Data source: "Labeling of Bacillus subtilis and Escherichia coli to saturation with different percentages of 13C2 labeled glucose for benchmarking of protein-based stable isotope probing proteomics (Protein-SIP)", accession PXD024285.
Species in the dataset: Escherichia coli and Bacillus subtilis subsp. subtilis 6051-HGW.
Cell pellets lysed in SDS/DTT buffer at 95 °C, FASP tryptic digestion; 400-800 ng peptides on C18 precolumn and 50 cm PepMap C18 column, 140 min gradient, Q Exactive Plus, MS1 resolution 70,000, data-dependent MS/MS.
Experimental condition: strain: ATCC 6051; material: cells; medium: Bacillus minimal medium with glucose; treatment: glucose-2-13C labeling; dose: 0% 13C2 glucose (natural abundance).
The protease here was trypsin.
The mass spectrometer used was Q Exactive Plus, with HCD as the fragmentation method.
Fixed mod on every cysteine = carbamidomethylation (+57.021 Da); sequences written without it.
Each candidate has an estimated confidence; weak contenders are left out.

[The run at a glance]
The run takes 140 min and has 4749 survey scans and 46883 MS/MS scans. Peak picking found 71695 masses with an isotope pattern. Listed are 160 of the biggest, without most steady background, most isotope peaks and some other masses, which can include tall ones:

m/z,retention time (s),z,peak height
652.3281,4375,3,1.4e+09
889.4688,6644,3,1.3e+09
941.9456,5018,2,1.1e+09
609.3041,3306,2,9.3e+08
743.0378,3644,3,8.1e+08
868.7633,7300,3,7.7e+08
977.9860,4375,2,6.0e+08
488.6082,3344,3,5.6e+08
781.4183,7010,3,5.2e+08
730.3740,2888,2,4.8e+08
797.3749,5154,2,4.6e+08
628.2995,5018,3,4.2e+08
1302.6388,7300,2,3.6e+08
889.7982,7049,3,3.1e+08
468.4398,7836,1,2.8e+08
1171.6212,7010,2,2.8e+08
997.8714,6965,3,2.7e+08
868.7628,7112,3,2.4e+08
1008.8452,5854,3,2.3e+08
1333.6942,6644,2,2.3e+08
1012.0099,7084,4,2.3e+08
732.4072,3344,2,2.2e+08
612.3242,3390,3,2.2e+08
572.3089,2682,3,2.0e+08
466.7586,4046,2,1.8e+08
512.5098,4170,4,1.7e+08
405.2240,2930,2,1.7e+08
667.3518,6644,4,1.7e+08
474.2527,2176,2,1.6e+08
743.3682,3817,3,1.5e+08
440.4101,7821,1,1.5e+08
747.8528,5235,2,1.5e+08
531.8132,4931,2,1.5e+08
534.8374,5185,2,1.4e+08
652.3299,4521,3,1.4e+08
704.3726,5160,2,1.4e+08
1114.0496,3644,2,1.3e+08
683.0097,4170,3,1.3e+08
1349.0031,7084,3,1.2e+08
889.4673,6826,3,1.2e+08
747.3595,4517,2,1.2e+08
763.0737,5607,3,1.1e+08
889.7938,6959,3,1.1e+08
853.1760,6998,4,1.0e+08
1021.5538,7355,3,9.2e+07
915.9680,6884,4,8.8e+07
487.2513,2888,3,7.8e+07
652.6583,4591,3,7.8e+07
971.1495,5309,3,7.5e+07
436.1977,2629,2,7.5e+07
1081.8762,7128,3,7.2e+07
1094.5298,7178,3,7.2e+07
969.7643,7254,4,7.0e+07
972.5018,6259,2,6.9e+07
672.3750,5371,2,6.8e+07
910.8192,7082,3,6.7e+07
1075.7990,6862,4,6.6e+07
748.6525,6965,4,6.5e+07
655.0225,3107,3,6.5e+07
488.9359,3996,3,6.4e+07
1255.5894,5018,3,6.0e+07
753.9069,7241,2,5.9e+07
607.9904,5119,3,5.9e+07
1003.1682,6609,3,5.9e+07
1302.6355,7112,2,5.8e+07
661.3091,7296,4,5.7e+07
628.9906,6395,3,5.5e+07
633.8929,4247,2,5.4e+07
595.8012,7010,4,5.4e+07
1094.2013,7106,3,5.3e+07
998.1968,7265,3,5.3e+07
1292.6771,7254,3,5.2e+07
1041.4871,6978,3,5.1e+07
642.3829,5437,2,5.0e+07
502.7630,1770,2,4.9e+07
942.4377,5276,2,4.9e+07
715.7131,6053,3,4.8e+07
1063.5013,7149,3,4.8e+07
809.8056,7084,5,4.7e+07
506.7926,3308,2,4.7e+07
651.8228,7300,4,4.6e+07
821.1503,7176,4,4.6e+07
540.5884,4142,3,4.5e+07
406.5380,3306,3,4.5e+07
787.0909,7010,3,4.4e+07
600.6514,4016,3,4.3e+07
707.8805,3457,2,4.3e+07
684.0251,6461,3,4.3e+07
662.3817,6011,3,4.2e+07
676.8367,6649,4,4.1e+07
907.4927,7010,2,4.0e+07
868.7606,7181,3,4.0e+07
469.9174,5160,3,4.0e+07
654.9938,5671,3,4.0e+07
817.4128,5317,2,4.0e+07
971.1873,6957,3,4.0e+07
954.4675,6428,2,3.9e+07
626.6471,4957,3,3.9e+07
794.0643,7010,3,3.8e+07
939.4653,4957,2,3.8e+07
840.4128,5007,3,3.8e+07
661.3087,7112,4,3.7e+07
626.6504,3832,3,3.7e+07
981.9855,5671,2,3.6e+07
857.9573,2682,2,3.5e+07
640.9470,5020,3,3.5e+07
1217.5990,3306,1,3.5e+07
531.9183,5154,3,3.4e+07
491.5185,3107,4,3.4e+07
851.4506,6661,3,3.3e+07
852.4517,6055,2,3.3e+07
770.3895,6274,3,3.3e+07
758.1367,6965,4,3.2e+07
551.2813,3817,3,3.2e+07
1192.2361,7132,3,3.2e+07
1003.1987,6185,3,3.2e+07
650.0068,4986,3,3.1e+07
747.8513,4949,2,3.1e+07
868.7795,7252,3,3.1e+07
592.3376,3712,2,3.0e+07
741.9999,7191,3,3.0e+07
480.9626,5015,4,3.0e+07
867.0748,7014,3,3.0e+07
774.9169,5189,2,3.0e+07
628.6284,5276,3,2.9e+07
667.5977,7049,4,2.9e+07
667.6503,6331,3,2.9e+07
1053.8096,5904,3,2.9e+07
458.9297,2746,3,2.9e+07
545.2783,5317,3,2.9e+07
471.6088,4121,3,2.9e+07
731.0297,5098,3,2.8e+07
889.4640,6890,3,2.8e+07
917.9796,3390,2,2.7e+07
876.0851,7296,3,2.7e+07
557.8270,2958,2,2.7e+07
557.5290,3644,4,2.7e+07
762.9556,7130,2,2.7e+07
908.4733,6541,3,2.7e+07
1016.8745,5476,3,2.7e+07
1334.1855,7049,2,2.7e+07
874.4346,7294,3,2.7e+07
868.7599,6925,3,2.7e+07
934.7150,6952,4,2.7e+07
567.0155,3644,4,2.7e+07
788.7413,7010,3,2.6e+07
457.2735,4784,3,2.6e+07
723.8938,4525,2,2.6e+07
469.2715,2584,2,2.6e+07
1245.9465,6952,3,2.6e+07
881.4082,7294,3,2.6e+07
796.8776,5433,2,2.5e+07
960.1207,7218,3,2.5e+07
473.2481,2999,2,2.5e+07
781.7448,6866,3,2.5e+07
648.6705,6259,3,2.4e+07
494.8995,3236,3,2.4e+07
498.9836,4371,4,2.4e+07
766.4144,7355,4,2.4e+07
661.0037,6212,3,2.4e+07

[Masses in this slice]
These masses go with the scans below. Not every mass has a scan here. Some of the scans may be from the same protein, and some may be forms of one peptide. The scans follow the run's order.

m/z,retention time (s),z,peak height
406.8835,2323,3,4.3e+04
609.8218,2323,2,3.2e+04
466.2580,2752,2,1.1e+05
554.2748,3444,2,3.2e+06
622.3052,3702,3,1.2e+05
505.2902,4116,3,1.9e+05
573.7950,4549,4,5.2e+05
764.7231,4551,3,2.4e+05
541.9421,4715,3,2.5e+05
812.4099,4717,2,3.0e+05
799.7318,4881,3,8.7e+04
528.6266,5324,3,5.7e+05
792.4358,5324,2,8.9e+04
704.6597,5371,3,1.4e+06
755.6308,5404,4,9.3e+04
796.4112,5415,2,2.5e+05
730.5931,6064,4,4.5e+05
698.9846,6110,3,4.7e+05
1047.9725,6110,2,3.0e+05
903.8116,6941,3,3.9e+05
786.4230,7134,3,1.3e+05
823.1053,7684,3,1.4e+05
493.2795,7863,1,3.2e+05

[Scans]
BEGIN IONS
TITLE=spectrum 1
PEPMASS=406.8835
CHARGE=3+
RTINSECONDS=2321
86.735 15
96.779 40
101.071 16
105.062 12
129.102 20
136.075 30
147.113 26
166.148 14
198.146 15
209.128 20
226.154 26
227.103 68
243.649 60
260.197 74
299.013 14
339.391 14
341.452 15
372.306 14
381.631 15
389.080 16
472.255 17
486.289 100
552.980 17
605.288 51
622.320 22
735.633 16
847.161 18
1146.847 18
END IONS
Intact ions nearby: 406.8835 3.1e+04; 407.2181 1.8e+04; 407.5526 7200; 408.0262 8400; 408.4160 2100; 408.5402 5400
Annotated peaks: 486.289 = y4; 260.197 = y2; 227.103 = internal-PE; 243.649 = y4++; 605.288 = b5; 136.075 = imm. Y; 147.113 = y1; 226.154 = b2; 209.128 = b2-NH3; 129.102 = y1-H2O; 472.255 = b4-H2O; 101.071 = imm. Q
First choice: KPYTDQPEIK
P(correct): 0.99
Other possibilities: n/a
From: Uncharacterized zinc protease YmfH (ymfH, O31766)

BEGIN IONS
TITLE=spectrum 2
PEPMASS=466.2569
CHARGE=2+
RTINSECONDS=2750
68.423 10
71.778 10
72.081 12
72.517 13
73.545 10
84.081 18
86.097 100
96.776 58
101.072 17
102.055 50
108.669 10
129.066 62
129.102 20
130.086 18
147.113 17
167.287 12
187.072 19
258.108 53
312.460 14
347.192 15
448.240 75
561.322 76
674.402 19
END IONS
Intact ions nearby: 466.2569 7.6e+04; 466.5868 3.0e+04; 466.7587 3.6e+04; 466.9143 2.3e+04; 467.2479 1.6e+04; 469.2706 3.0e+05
Annotated peaks: 86.097 = imm. L/I; 561.322 = y5; 448.240 = y4; 129.066 = b2; 258.108 = b3; 102.055 = imm. E; 129.102 = y1-H2O; 674.402 = y6; 187.072 = internal-GE; 130.086 = y1-NH3; 84.081 = imm. K-NH3; 147.113 = y1; 101.072 = a2; 347.192 = y3
First choice: AGELITAEK
P(correct): 0.99
Other possibilities: n/a
From: Uncharacterized zinc protease YmfH (ymfH, O31766)

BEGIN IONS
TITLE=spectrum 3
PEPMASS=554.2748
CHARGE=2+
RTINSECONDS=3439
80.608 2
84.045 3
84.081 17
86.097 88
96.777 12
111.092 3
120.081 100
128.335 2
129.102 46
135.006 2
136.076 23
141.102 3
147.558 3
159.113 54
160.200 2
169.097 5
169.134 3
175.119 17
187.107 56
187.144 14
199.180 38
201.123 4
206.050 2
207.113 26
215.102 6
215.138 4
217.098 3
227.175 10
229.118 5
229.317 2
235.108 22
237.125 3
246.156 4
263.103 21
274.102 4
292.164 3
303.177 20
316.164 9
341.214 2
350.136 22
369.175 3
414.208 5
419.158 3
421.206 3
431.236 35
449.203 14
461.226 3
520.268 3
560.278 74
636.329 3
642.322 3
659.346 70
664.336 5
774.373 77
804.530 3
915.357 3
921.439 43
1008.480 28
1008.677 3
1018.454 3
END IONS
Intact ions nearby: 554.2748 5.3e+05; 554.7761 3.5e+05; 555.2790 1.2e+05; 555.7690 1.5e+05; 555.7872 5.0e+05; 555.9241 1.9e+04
Annotated peaks: 120.081 = imm. F; 774.373 = y7; 560.278 = y5; 659.346 = y6; 187.107 = b2; 159.113 = a2; 921.439 = y8; 431.236 = y4; 1008.480 = y9; 207.113 = internal-SF-CO; 235.108 = internal-SF; 350.136 = internal-SFD; 263.103 = internal-FD; 303.177 = y3; 175.119 = y1; 449.203 = b4; 316.164 = b3-H2O; 215.102 = internal-DV; 414.208 = y4-NH3; 229.118 = internal-VE; 169.097 = b2-H2O; 201.123 = internal-VE-CO; 246.156 = y2; 421.206 = a4; 461.226 = y8++; 84.045 = imm. E-H2O; 642.322 = y6-NH3; 217.098 = internal-SF-H2O
First choice: VSFDVEQGAR
P(correct): 0.99
Other possibilities: n/a
From: Cold shock protein CspC (cspC, P39158)

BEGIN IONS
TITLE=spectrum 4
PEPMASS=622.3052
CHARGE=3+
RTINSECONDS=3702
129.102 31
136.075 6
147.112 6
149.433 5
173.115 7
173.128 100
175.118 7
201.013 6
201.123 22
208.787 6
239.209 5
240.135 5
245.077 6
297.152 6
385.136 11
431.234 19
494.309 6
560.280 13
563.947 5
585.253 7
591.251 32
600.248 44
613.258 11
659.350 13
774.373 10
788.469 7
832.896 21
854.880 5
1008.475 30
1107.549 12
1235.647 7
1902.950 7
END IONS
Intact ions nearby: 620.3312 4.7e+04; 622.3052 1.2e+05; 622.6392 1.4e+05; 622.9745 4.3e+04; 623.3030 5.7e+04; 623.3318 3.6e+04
Relative to scan 3, this peptide measures about 757.36 Da heavier. Shared peaks include that scan's y1, y4, y5, y6, y7 and y9.
Annotated peaks: 173.128 = a2; 1008.475 = y9; 201.123 = b2; 832.896 = y15++; 431.234 = y4; 560.280 = y5; 659.350 = y6; 1107.549 = y10; 613.258 = b6-NH3; 774.373 = y7; 175.118 = y1; 1235.647 = y11; 245.077 = internal-DE
First choice: SLDEGQKVSFDVEQGAR
P(correct): 0.99
Other possibilities: n/a
From: Cold shock protein CspC (cspC, P39158)

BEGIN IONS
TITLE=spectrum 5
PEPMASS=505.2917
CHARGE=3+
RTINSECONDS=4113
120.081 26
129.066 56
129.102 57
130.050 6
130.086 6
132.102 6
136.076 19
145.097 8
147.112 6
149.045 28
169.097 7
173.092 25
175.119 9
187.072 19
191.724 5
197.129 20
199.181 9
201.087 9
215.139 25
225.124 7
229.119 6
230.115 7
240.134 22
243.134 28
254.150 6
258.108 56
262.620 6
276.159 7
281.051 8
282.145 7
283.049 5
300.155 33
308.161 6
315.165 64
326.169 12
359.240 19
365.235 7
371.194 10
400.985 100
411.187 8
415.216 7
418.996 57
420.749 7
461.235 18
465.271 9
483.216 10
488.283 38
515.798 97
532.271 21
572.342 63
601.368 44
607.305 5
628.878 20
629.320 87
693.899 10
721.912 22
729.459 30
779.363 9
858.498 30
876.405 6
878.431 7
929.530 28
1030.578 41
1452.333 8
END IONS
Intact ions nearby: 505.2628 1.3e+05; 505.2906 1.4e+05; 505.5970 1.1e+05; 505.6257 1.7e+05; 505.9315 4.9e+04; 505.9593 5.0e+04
Compared with scan 2, the neutral mass is about 582.35 Da heavier. The peaks in common include scan 2's b2 and b3. Shifted by that mass: scan 2's y1 to 729.459 (y6 here), y3 to 929.530 (y8 here), y4 to 1030.578 (y9 here).
Annotated peaks: 515.798 = y9++; 572.342 = y10++; 129.066 = b2; 258.108 = b3; 601.368 = y5; 1030.578 = y9; 488.283 = y4; 858.498 = y7; 729.459 = y6; 243.134 = internal-EL; 929.530 = y8; 173.092 = internal-TA; 215.139 = internal-IT; 721.912 = y13++; 197.129 = internal-IT-H2O; 628.878 = y11++; 359.240 = y3; 187.072 = internal-GE; 371.194 = b4; 175.119 = y1; 465.271 = y8++; 145.097 = internal-TA-CO; 225.124 = internal-EL-H2O; 420.749 = y7-H2O++; 230.115 = a3; 365.235 = y6++; 415.216 = internal-ITAE
First choice: AGELITAEKIELAR
P(correct): 0.99
Other possibilities: n/a
From: Uncharacterized zinc protease YmfH (ymfH, O31766)
Another precursor seems to contribute: EAVEITEIPAANEK (3+), giving 147.112 = y1; 201.087 = b2; 300.155 = b3; 461.235 = y4; 532.271 = y5; 629.320 = y6

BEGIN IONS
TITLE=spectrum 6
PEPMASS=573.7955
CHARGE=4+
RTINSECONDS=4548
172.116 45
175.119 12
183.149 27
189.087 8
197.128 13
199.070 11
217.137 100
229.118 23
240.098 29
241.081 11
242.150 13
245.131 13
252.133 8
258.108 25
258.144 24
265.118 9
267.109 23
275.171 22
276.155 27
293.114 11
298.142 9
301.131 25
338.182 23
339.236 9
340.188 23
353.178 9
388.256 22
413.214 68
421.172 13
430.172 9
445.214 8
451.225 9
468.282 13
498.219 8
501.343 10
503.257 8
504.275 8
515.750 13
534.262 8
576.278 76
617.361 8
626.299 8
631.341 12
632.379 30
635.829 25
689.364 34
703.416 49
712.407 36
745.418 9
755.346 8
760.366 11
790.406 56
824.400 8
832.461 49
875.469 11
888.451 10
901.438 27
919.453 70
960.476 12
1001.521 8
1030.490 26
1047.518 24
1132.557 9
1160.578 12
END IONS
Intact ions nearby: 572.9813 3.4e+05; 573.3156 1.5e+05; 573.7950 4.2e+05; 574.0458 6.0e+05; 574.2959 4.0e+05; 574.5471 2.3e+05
Annotated peaks: 217.137 = a2; 576.278 = y4; 919.453 = y7; 413.214 = y3; 790.406 = y6; 712.407 = b6; 689.364 = y5; 240.098 = internal-EQ-H2O; 276.155 = y2; 901.438 = y7-H2O; 1030.490 = y8-NH3; 258.108 = internal-EQ; 635.829 = y10-H2O++; 301.131 = internal-YH; 258.144 = y2-H2O; 1047.518 = y8; 267.109 = internal-HE; 340.188 = internal-PIE; 468.282 = internal-KPIE; 245.131 = b2; 421.172 = internal-YEQ; 515.750 = y8-NH3++; 242.150 = internal-QL; 960.476 = y15++; 1160.578 = y9; 293.114 = internal-EY; 875.469 = b7; 265.118 = internal-EY-CO; 1132.557 = b9; 451.225 = y7-H2O++; 430.172 = internal-YHE; 339.236 = internal-IKP
First choice: MIKPIEYEQLQETLYHEK
P(correct): 0.99
Other possibilities: n/a
From: Uncharacterized zinc protease YmfH (ymfH, O31766)

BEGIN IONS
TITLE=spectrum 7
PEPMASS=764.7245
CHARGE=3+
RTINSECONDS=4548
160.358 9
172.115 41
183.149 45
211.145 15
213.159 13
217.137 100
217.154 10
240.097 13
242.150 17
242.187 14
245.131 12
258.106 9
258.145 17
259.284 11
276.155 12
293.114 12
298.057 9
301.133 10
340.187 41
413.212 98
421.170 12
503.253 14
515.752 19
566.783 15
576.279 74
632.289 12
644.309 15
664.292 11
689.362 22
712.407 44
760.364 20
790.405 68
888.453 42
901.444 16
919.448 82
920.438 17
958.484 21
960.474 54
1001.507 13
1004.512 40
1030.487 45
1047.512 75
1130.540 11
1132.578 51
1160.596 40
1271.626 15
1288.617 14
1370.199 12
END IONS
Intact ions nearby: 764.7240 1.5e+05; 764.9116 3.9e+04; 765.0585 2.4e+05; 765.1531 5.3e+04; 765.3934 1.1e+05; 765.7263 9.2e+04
The same neutral mass as scan 6, in a different charge state and at about the same time. Recurring here: scan 6's y3, y4, y5, y6, y7, y8, y9 and y15++.
Annotated peaks: 217.137 = a2; 413.212 = y3; 919.448 = y7; 1047.512 = y8; 576.279 = y4; 790.405 = y6; 960.474 = y15++; 1132.578 = b9; 1030.487 = y8-NH3; 183.149 = internal-PI-CO; 712.407 = b6; 340.187 = internal-PIE; 1160.596 = y9; 1004.512 = b8; 689.362 = y5; 515.752 = y8-NH3++; 242.150 = internal-QL; 258.145 = y2-H2O; 901.444 = y7-H2O; 1271.626 = y10-NH3; 211.145 = internal-PI; 566.783 = b9++; 503.253 = internal-PIEY; 242.187 = internal-IK; 240.097 = internal-EQ-H2O; 421.170 = internal-YEQ; 245.131 = b2; 632.289 = internal-PIEYE; 293.114 = internal-EY; 276.155 = y2; 258.106 = internal-EQ
First choice: MIKPIEYEQLQETLYHEK
P(correct): 0.99
Other possibilities: n/a
From: Uncharacterized zinc protease YmfH (ymfH, O31766)

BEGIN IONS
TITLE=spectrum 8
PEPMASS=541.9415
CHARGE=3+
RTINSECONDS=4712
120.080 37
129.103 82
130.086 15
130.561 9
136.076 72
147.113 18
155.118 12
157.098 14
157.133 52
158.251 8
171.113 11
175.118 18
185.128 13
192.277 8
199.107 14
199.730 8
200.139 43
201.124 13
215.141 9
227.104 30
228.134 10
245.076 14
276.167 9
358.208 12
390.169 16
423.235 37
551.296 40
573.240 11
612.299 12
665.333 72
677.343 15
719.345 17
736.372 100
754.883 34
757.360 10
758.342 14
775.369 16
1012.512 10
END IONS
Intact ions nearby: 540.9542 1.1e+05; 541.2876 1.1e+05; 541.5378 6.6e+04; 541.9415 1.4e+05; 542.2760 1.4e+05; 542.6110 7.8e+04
Annotated peaks: 736.372 = y6; 136.076 = imm. Y; 665.333 = y5; 157.133 = a2; 200.139 = internal-LN-CO; 551.296 = y4; 423.235 = y3; 120.080 = imm. F; 227.104 = internal-PE; 175.118 = y1; 719.345 = y6-NH3; 775.369 = b7; 390.169 = internal-PEY; 758.342 = b7-NH3; 199.107 = internal-PE-CO; 185.128 = b2; 612.299 = b6; 1012.512 = y8; 757.360 = b7-H2O; 228.134 = internal-LN; 276.167 = y2
First choice: ALNSPEYIANQFTR
P(correct): 0.99
Other possibilities: n/a
From: Uncharacterized zinc protease YmfH (ymfH, O31766)

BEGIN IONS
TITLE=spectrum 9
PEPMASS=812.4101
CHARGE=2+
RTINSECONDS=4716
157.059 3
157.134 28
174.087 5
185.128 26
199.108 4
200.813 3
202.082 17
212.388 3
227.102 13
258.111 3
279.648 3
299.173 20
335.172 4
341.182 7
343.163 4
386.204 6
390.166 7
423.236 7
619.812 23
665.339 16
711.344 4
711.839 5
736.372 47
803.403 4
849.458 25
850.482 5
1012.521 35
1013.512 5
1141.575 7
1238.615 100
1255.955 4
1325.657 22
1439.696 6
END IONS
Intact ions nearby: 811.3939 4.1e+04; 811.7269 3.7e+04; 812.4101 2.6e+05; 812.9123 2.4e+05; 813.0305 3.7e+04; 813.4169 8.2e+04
Same neutral mass as scan 8, at another charge and at about the same time. Recurring here: that scan's b2, y3, y5, y6 and y8.
Annotated peaks: 1238.615 = y10; 736.372 = y6; 1012.521 = y8; 157.134 = a2; 185.128 = b2; 849.458 = y7; 619.812 = y10++; 1325.657 = y11; 299.173 = b3; 202.082 = internal-NS; 665.339 = y5; 227.102 = internal-PE; 423.236 = y3; 390.166 = internal-PEY; 1141.575 = y9; 1439.696 = y12; 386.204 = b4; 711.839 = y12-NH3++; 174.087 = internal-NS-CO; 199.108 = internal-PE-CO; 711.344 = y12-H2O++; 803.403 = prec-H2O++
First choice: ALNSPEYIANQFTR
P(correct): 0.99
Other possibilities: n/a
From: Uncharacterized zinc protease YmfH (ymfH, O31766)

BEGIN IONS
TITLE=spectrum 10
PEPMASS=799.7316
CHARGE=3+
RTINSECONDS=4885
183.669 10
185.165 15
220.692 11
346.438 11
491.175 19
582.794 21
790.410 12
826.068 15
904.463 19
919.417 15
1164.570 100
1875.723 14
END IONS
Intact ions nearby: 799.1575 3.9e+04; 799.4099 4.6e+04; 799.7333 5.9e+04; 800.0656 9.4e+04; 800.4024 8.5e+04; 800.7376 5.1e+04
Annotated peaks: 1164.570 = y10; 582.794 = y10++; 491.175 = internal-PYDD; 904.463 = y8; 185.165 = a2; 790.410 = b7
First choice: VLKDYNGVENTPYDDIISDVK
P(correct): 0.60
Other possibilities: n/a
From: SCO1 protein homolog (ypmQ, P54178), if the peptide is right

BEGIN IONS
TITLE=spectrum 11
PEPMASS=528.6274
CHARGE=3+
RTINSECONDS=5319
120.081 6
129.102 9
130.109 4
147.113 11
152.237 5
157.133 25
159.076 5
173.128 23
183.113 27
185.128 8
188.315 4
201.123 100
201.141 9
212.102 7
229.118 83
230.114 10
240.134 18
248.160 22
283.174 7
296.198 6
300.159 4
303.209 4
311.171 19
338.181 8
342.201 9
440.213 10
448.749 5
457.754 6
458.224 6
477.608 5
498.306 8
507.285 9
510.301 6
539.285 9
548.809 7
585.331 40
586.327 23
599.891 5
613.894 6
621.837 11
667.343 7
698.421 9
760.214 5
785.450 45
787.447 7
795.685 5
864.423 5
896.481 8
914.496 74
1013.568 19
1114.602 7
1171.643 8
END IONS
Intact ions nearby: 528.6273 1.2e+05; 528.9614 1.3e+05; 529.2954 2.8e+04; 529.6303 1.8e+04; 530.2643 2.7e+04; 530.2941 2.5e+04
Annotated peaks: 201.123 = a2; 229.118 = b2; 914.496 = y8; 785.450 = y7; 585.331 = y5; 157.133 = internal-IA-CO; 586.327 = y11++; 248.160 = y2; 1013.568 = y9; 147.113 = y1; 621.837 = y12++; 230.114 = internal-AGT; 129.102 = y1-H2O; 342.201 = b3; 698.421 = y6; 507.285 = y9++; 896.481 = y8-H2O; 185.128 = internal-IA; 1171.643 = y11; 338.181 = internal-ISH; 498.306 = y4; 548.809 = y10-H2O++; 1114.602 = y10; 212.102 = internal-AGT-H2O; 457.754 = y8++; 159.076 = internal-GT; 448.749 = y8-H2O++
First choice: IDIAGTVESISHITK
P(correct): 0.99
Other possibilities: n/a
From: Uncharacterized zinc protease YmfH (ymfH, O31766)

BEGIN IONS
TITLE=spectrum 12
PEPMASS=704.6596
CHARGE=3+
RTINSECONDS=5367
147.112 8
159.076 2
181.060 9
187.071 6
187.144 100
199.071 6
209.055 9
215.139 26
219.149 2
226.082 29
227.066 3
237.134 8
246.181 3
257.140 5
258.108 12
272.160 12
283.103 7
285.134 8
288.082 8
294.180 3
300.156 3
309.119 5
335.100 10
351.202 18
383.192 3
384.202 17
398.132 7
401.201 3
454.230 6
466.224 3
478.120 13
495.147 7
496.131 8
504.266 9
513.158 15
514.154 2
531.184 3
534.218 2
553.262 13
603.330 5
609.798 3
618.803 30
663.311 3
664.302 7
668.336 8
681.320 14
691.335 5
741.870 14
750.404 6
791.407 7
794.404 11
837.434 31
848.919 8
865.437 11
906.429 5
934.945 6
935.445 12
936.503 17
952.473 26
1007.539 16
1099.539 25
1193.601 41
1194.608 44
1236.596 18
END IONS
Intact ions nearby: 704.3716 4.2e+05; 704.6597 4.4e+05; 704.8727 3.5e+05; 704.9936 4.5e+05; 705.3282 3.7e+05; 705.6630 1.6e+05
Annotated peaks: 618.803 = y11++; 226.082 = b2-H2O; 952.473 = y9; 1099.539 = y10; 351.202 = y3; 1236.596 = y11; 384.202 = internal-FVH; 513.158 = b5-H2O; 681.320 = y6; 741.870 = y13++; 553.262 = y5; 935.445 = y9-NH3; 865.437 = y8; 794.404 = y7; 147.112 = y1; 237.134 = internal-VH; 848.919 = y15++; 285.134 = internal-HF; 288.082 = internal-GDD; 668.336 = y12++; 398.132 = b4-H2O; 791.407 = y14++; 283.103 = b3-H2O; 934.945 = y17++; 906.429 = y16++; 257.140 = internal-HF-CO; 466.224 = y4; 294.180 = y2; 663.311 = y6-H2O; 227.066 = b2-NH3; 609.798 = y11-H2O++; 159.076 = internal-SA
First choice: ENGDDVFVHFSAIQSDGFK
P(correct): 0.99
Other possibilities: n/a
From: Cold shock protein CspC (cspC, P39158)
Another precursor seems to contribute: TLGEAVSFVEEVK (2+), giving 215.139 = b2; 246.181 = y2; 272.160 = b3; 401.201 = b4; 504.266 = y4; 603.330 = y5; 750.404 = y6; 837.434 = y7; 936.503 = y8; 1007.539 = y9; 1193.601 = y11

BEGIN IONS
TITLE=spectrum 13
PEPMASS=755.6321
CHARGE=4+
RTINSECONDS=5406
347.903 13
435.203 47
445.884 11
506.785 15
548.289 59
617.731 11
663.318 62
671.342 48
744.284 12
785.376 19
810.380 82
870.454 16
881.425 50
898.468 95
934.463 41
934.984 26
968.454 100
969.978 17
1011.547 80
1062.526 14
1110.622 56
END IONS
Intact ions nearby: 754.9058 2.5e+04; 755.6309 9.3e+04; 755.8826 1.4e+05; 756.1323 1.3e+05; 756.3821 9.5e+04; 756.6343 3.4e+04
Annotated peaks: 968.454 = y8; 898.468 = b8; 810.380 = y6; 1011.547 = b9; 663.318 = y5; 548.289 = y4; 1110.622 = b10; 881.425 = y7; 435.203 = y3; 934.463 = b16++; 785.376 = b7; 969.978 = b17++
First choice: VADDRDLLIVEENKQEALSAFDICQK
P(correct): 0.90
Other possibilities: n/a
From: Stage 0 sporulation protein YaaT (yaaT, P37541)

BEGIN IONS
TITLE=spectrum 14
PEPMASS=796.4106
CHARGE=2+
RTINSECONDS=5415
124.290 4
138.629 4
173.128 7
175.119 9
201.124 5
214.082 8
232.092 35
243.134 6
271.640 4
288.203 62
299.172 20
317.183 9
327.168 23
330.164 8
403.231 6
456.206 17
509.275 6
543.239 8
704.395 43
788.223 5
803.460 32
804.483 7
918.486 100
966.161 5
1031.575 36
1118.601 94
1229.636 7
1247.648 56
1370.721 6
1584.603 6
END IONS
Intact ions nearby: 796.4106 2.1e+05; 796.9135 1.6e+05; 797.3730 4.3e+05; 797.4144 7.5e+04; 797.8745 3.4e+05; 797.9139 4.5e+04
Annotated peaks: 918.486 = y8; 1118.601 = y10; 288.203 = y2; 1247.648 = y11; 704.395 = y6; 1031.575 = y9; 232.092 = b3; 803.460 = y7; 327.168 = b4-H2O; 456.206 = b5-H2O; 175.119 = y1; 214.082 = b3-H2O; 543.239 = b6-H2O; 330.164 = internal-SIE; 1229.636 = y11-H2O; 173.128 = internal-SI-CO; 243.134 = internal-IE; 403.231 = y3; 201.124 = internal-SI
First choice: SGSIESIDVSLTDLR
P(correct): 0.99
Other possibilities: n/a
From: Electron transfer flavoprotein subunit alpha (etfA, P94551)

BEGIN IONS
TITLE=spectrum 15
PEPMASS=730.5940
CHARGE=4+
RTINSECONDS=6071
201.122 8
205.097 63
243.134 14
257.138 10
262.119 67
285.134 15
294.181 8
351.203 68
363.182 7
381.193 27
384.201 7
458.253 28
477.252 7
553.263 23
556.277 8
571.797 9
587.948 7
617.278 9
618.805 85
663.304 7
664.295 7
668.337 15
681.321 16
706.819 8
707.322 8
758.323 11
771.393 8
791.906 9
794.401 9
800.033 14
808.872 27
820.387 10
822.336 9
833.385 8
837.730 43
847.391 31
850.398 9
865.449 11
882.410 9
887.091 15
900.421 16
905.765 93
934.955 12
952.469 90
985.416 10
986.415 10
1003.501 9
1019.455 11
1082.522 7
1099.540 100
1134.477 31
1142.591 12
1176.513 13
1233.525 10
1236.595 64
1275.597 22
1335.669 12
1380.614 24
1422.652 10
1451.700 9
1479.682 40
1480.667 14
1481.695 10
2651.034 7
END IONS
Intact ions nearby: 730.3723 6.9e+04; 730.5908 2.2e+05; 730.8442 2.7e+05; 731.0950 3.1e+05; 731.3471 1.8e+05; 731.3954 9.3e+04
Against scan 12, the neutral mass is about 807.39 Da heavier. The peaks in common include scan 12's y6, y7, y8, y9, y10, y11, y11++ and y12++.
Annotated peaks: 1099.540 = y10; 905.765 = y24+++; 952.469 = y9; 618.805 = y11++; 351.203 = y3; 262.119 = b3; 1236.595 = y11; 205.097 = b2; 837.730 = y22+++; 553.263 = y5; 681.321 = y6; 285.134 = internal-HF; 668.337 = y12++; 243.134 = internal-IE; 800.033 = y21+++; 1335.669 = y12; 865.449 = y8; 1019.455 = b18-NH3++; 257.138 = internal-HF-CO; 1422.652 = y25-H2O++; 794.401 = y7; 833.385 = b15-H2O++; 294.181 = y2; 384.201 = internal-FVH; 1082.522 = y10-NH3; 663.304 = y6-H2O; 664.295 = y6-NH3
First choice: GFGFIEREN(deam)GDDVFVHFSAIQSDGFK
P(correct): 0.85
Other possibilities: n/a
From: Cold shock protein CspC (cspC, P39158)

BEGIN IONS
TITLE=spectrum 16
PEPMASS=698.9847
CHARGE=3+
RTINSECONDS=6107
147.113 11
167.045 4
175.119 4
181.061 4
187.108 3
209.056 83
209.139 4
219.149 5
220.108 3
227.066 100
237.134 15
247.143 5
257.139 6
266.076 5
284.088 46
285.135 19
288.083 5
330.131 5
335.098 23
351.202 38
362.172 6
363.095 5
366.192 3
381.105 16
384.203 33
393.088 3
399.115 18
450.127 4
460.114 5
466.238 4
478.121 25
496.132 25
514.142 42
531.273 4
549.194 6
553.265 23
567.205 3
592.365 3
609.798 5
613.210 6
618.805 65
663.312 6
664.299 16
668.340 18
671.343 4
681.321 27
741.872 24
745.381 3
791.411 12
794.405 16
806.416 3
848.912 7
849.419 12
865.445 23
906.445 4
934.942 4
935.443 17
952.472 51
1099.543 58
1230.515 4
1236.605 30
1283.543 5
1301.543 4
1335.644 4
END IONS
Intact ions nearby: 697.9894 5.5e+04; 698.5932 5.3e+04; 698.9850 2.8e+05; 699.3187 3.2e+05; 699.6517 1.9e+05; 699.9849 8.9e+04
Relative to scan 12, this peptide measures about 17.02 Da lighter. Recurring here: that scan's y11, y11++, y12++, y13++, y14++, y15++, y16++ and y17++.
Annotated peaks: 227.066 = b2; 209.056 = b2-H2O; 618.805 = y11++; 1099.543 = y10; 952.472 = y9; 284.088 = b3; 514.142 = b5; 351.202 = y3; 384.203 = internal-FVH; 1236.605 = y11; 681.321 = y6; 496.132 = b5-H2O; 741.872 = y13++; 553.265 = y5; 865.445 = y8; 285.135 = internal-HF; 399.115 = b4; 668.340 = y12++; 935.443 = y9-NH3; 794.405 = y7; 664.299 = y6-NH3; 381.105 = b4-H2O; 237.134 = internal-VH; 849.419 = y15++ iso1; 791.411 = y14++; 147.113 = y1; 848.912 = y15++; 257.139 = internal-HF-CO; 362.172 = internal-DVF; 613.210 = b6; 663.312 = y6-H2O; 219.149 = internal-VF-CO; 288.083 = internal-GDD; 330.131 = internal-DDV; 266.076 = b3-H2O; 609.798 = y11-H2O++; 1283.543 = b12-H2O; 247.143 = internal-VF; 1230.515 = b11; 531.273 = internal-FVHF; 209.139 = internal-VH-CO; 1301.543 = b12; 906.445 = y16++; 934.942 = y17++
First choice: EN(-nh3)GDDVFVHFSAIQSDGFK
P(correct): 0.75
Other possibilities: n/a
From: Cold shock protein CspC (cspC, P39158), if the peptide is right

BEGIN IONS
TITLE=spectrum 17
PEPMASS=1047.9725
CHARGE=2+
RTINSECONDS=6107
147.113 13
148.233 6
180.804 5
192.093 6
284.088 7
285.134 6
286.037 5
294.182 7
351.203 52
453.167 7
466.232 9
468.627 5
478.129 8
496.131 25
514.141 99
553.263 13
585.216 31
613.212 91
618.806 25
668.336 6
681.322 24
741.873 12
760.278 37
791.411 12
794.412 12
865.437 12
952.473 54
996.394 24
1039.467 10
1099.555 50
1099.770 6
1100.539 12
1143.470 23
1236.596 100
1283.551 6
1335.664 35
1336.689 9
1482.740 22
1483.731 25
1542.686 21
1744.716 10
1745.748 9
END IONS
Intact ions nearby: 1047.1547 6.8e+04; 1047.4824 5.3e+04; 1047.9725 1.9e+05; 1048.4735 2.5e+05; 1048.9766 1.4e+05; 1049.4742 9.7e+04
Relative to scan 12, the neutral mass is about 17.03 Da lighter. The peaks in common include that scan's y8, y9, y10, y11, y11++, y12++, y13++ and y14++.
Annotated peaks: 1236.596 = y11; 514.141 = b5; 613.212 = b6; 952.473 = y9; 351.203 = y3; 1099.555 = y10; 760.278 = b7; 1335.664 = y12; 585.216 = a6; 618.806 = y11++; 1483.731 = y13 iso1; 496.131 = b5-H2O; 996.394 = b9; 681.322 = y6; 1143.470 = b10; 1482.740 = y13; 1542.686 = b14; 553.263 = y5; 147.113 = y1; 791.411 = y14++; 741.873 = y13++; 794.412 = y7; 865.437 = y8; 1744.716 = b16; 1039.467 = prec-NH3++; 466.232 = y4; 284.088 = b3; 294.182 = y2; 285.134 = internal-HF; 1283.551 = b12-H2O; 668.336 = y12++
First choice: EN(-nh3)GDDVFVHFSAIQSDGFK
P(correct): 0.70
Other possibilities: n/a
From: Cold shock protein CspC (cspC, P39158), if the peptide is right

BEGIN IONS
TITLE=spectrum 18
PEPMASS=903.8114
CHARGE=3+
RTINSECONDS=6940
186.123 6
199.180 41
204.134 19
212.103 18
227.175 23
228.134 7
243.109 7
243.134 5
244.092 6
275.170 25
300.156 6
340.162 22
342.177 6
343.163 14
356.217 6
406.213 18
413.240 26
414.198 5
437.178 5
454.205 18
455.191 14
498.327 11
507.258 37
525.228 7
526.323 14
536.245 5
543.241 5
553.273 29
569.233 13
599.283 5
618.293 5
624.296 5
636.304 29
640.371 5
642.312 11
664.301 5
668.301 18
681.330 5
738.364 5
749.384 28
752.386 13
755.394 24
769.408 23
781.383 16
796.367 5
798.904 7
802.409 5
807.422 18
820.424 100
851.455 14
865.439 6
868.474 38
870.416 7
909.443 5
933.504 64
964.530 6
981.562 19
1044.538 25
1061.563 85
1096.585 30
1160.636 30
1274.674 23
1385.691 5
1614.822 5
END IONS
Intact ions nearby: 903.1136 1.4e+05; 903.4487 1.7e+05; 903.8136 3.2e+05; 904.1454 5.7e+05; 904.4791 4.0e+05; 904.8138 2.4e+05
Annotated peaks: 820.424 = y8; 1061.563 = y10; 933.504 = y9; 199.180 = a2; 868.474 = b8; 507.258 = y5; 1096.585 = b10; 1160.636 = y11; 553.273 = internal-PNQNV; 636.304 = y6; 749.384 = y7; 413.240 = b4; 1044.538 = y10-NH3; 275.170 = y3; 1274.674 = y12; 769.408 = b7; 227.175 = b2; 340.162 = internal-PNQ; 981.562 = b9; 204.134 = y2; 807.422 = y15++; 406.213 = y4; 212.103 = internal-PN; 454.205 = internal-PNQN; 526.323 = b5; 343.163 = internal-NEV; 851.455 = b8-NH3; 752.386 = b7-NH3; 498.327 = a5; 228.134 = internal-LN; 243.109 = internal-NQ; 798.904 = y15-NH3++; 186.123 = y2-H2O; 964.530 = b9-NH3; 244.092 = internal-NE; 342.177 = internal-QNV; 356.217 = b3; 300.156 = internal-IEG; 618.293 = y6-H2O; 243.134 = internal-IE; 640.371 = b6; 681.330 = internal-PNQNVQ; 414.198 = internal-EGLN; 802.409 = y8-H2O
First choice: IIEGLNEVIDPNQNVQIALETMAGK
P(correct): 0.99
Other possibilities: n/a
From: Probable endonuclease 4 (nfo, P54476)

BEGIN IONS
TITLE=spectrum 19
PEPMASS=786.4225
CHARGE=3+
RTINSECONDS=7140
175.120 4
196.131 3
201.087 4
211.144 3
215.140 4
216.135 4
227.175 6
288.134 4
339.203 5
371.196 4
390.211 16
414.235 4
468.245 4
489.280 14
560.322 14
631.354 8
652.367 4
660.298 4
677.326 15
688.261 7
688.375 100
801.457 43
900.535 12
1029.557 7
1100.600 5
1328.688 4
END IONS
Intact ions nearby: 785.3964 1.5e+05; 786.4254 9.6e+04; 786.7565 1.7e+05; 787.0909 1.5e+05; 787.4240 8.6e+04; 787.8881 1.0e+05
Annotated peaks: 688.375 = y8; 801.457 = y9; 390.211 = y4; 677.326 = b6; 489.280 = y5; 560.322 = y6; 900.535 = y10; 631.354 = y7; 1029.557 = y11; 339.203 = internal-QPL; 1100.600 = y12; 1328.688 = b12; 468.245 = internal-PLQE; 660.298 = b6-NH3; 216.135 = b2; 371.196 = internal-LQE; 652.367 = internal-PLQELA; 175.120 = y1; 201.087 = internal-AE; 211.144 = internal-PL
First choice: SKEGFQPLQELAEVLGAAVGASR
P(correct): 0.99
Other possibilities: n/a
From: Electron transfer flavoprotein subunit alpha (etfA, P94551)

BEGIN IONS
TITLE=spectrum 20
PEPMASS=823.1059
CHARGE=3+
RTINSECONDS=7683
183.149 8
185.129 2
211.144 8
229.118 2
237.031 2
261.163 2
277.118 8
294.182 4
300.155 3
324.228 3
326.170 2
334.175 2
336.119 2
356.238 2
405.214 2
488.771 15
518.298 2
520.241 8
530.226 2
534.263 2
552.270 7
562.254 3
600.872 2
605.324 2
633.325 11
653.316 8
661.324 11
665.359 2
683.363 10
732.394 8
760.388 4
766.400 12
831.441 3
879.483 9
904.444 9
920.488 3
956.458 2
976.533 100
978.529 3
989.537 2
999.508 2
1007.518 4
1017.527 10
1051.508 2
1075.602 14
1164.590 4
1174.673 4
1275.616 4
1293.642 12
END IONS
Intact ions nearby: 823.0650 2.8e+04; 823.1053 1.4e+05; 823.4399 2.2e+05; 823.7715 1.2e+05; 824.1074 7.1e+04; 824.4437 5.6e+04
Annotated peaks: 976.533 = y8; 488.771 = y8++; 1075.602 = y9; 766.400 = y6; 1293.642 = b12; 633.325 = b6; 683.363 = internal-PLLTEE; 1017.527 = b10; 904.444 = b9; 879.483 = y7; 520.241 = b5; 183.149 = internal-PL-CO; 653.316 = y5; 732.394 = b7; 277.118 = internal-FE; 211.144 = internal-PL; 552.270 = y4; 294.182 = y2; 1164.590 = b11; 1275.616 = b12-H2O; 1174.673 = y10; 300.155 = b3; 324.228 = internal-PLL; 831.441 = y14-NH3++; 185.129 = b2; 336.119 = internal-DYG; 229.118 = internal-DL; 534.263 = y4-H2O; 999.508 = b10-H2O; 989.537 = a10; 261.163 = internal-LF; 334.175 = internal-YGI; 405.214 = y3-H2O
First choice: IADYGIVGDLFEVVPLLTEEFK
P(correct): 0.99
Other possibilities: n/a
From: Electron transfer flavoprotein subunit alpha (etfA, P94551)

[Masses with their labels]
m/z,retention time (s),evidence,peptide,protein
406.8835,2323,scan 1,KPYTDQPEIK,ymfH
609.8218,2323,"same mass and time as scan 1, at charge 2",KPYTDQPEIK,ymfH
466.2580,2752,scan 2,AGELITAEK,ymfH
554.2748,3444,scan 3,VSFDVEQGAR,cspC
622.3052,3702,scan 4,SLDEGQKVSFDVEQGAR,cspC
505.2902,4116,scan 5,AGELITAEKIELAR,ymfH
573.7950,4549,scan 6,MIKPIEYEQLQETLYHEK,ymfH
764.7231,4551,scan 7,MIKPIEYEQLQETLYHEK,ymfH
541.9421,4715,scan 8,ALNSPEYIANQFTR,ymfH
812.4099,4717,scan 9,ALNSPEYIANQFTR,ymfH
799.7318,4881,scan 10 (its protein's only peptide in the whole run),VLKDYNGVENTPYDDIISDVK (uncertain),"ypmQ, if the peptide is right (rests on one peptide)"
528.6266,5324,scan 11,IDIAGTVESISHITK,ymfH
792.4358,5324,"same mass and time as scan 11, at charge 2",IDIAGTVESISHITK,ymfH
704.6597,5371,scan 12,ENGDDVFVHFSAIQSDGFK,cspC
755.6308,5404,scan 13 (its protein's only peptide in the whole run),VADDRDLLIVEENKQEALSAFDICQK,yaaT (rests on one peptide)
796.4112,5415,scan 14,SGSIESIDVSLTDLR,etfA
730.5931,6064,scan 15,GFGFIEREN(deam)GDDVFVHFSAIQSDGFK,cspC
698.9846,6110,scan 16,EN(-nh3)GDDVFVHFSAIQSDGFK (uncertain),"cspC, if the peptide is right"
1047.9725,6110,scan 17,EN(-nh3)GDDVFVHFSAIQSDGFK (uncertain),"cspC, if the peptide is right"
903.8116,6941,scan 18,IIEGLNEVIDPNQNVQIALETMAGK,nfo
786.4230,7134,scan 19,SKEGFQPLQELAEVLGAAVGASR,etfA
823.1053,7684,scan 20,IADYGIVGDLFEVVPLLTEEFK,etfA
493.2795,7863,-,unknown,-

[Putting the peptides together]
- Scans 1, 2, 5, 6, 7, 8, 9 and 11: 6 peptides of Uncharacterized zinc protease YmfH (ymfH, O31766). These scans cover residues 1-18, 171-185, 225-234, 347-360 and 370-383 of its 428 residues.
- Scans 3, 4, 12 and 15: 4 peptides of Cold shock protein CspC (cspC, P39158). These scans cover residues 14-56 of its 66 residues. Scans 16 and 17 may belong here too.
- Scans 14, 19 and 20: 3 peptides of Electron transfer flavoprotein subunit alpha (etfA, P94551). These scans cover residues 170-184, 215-237 and 298-319 of its 325 residues.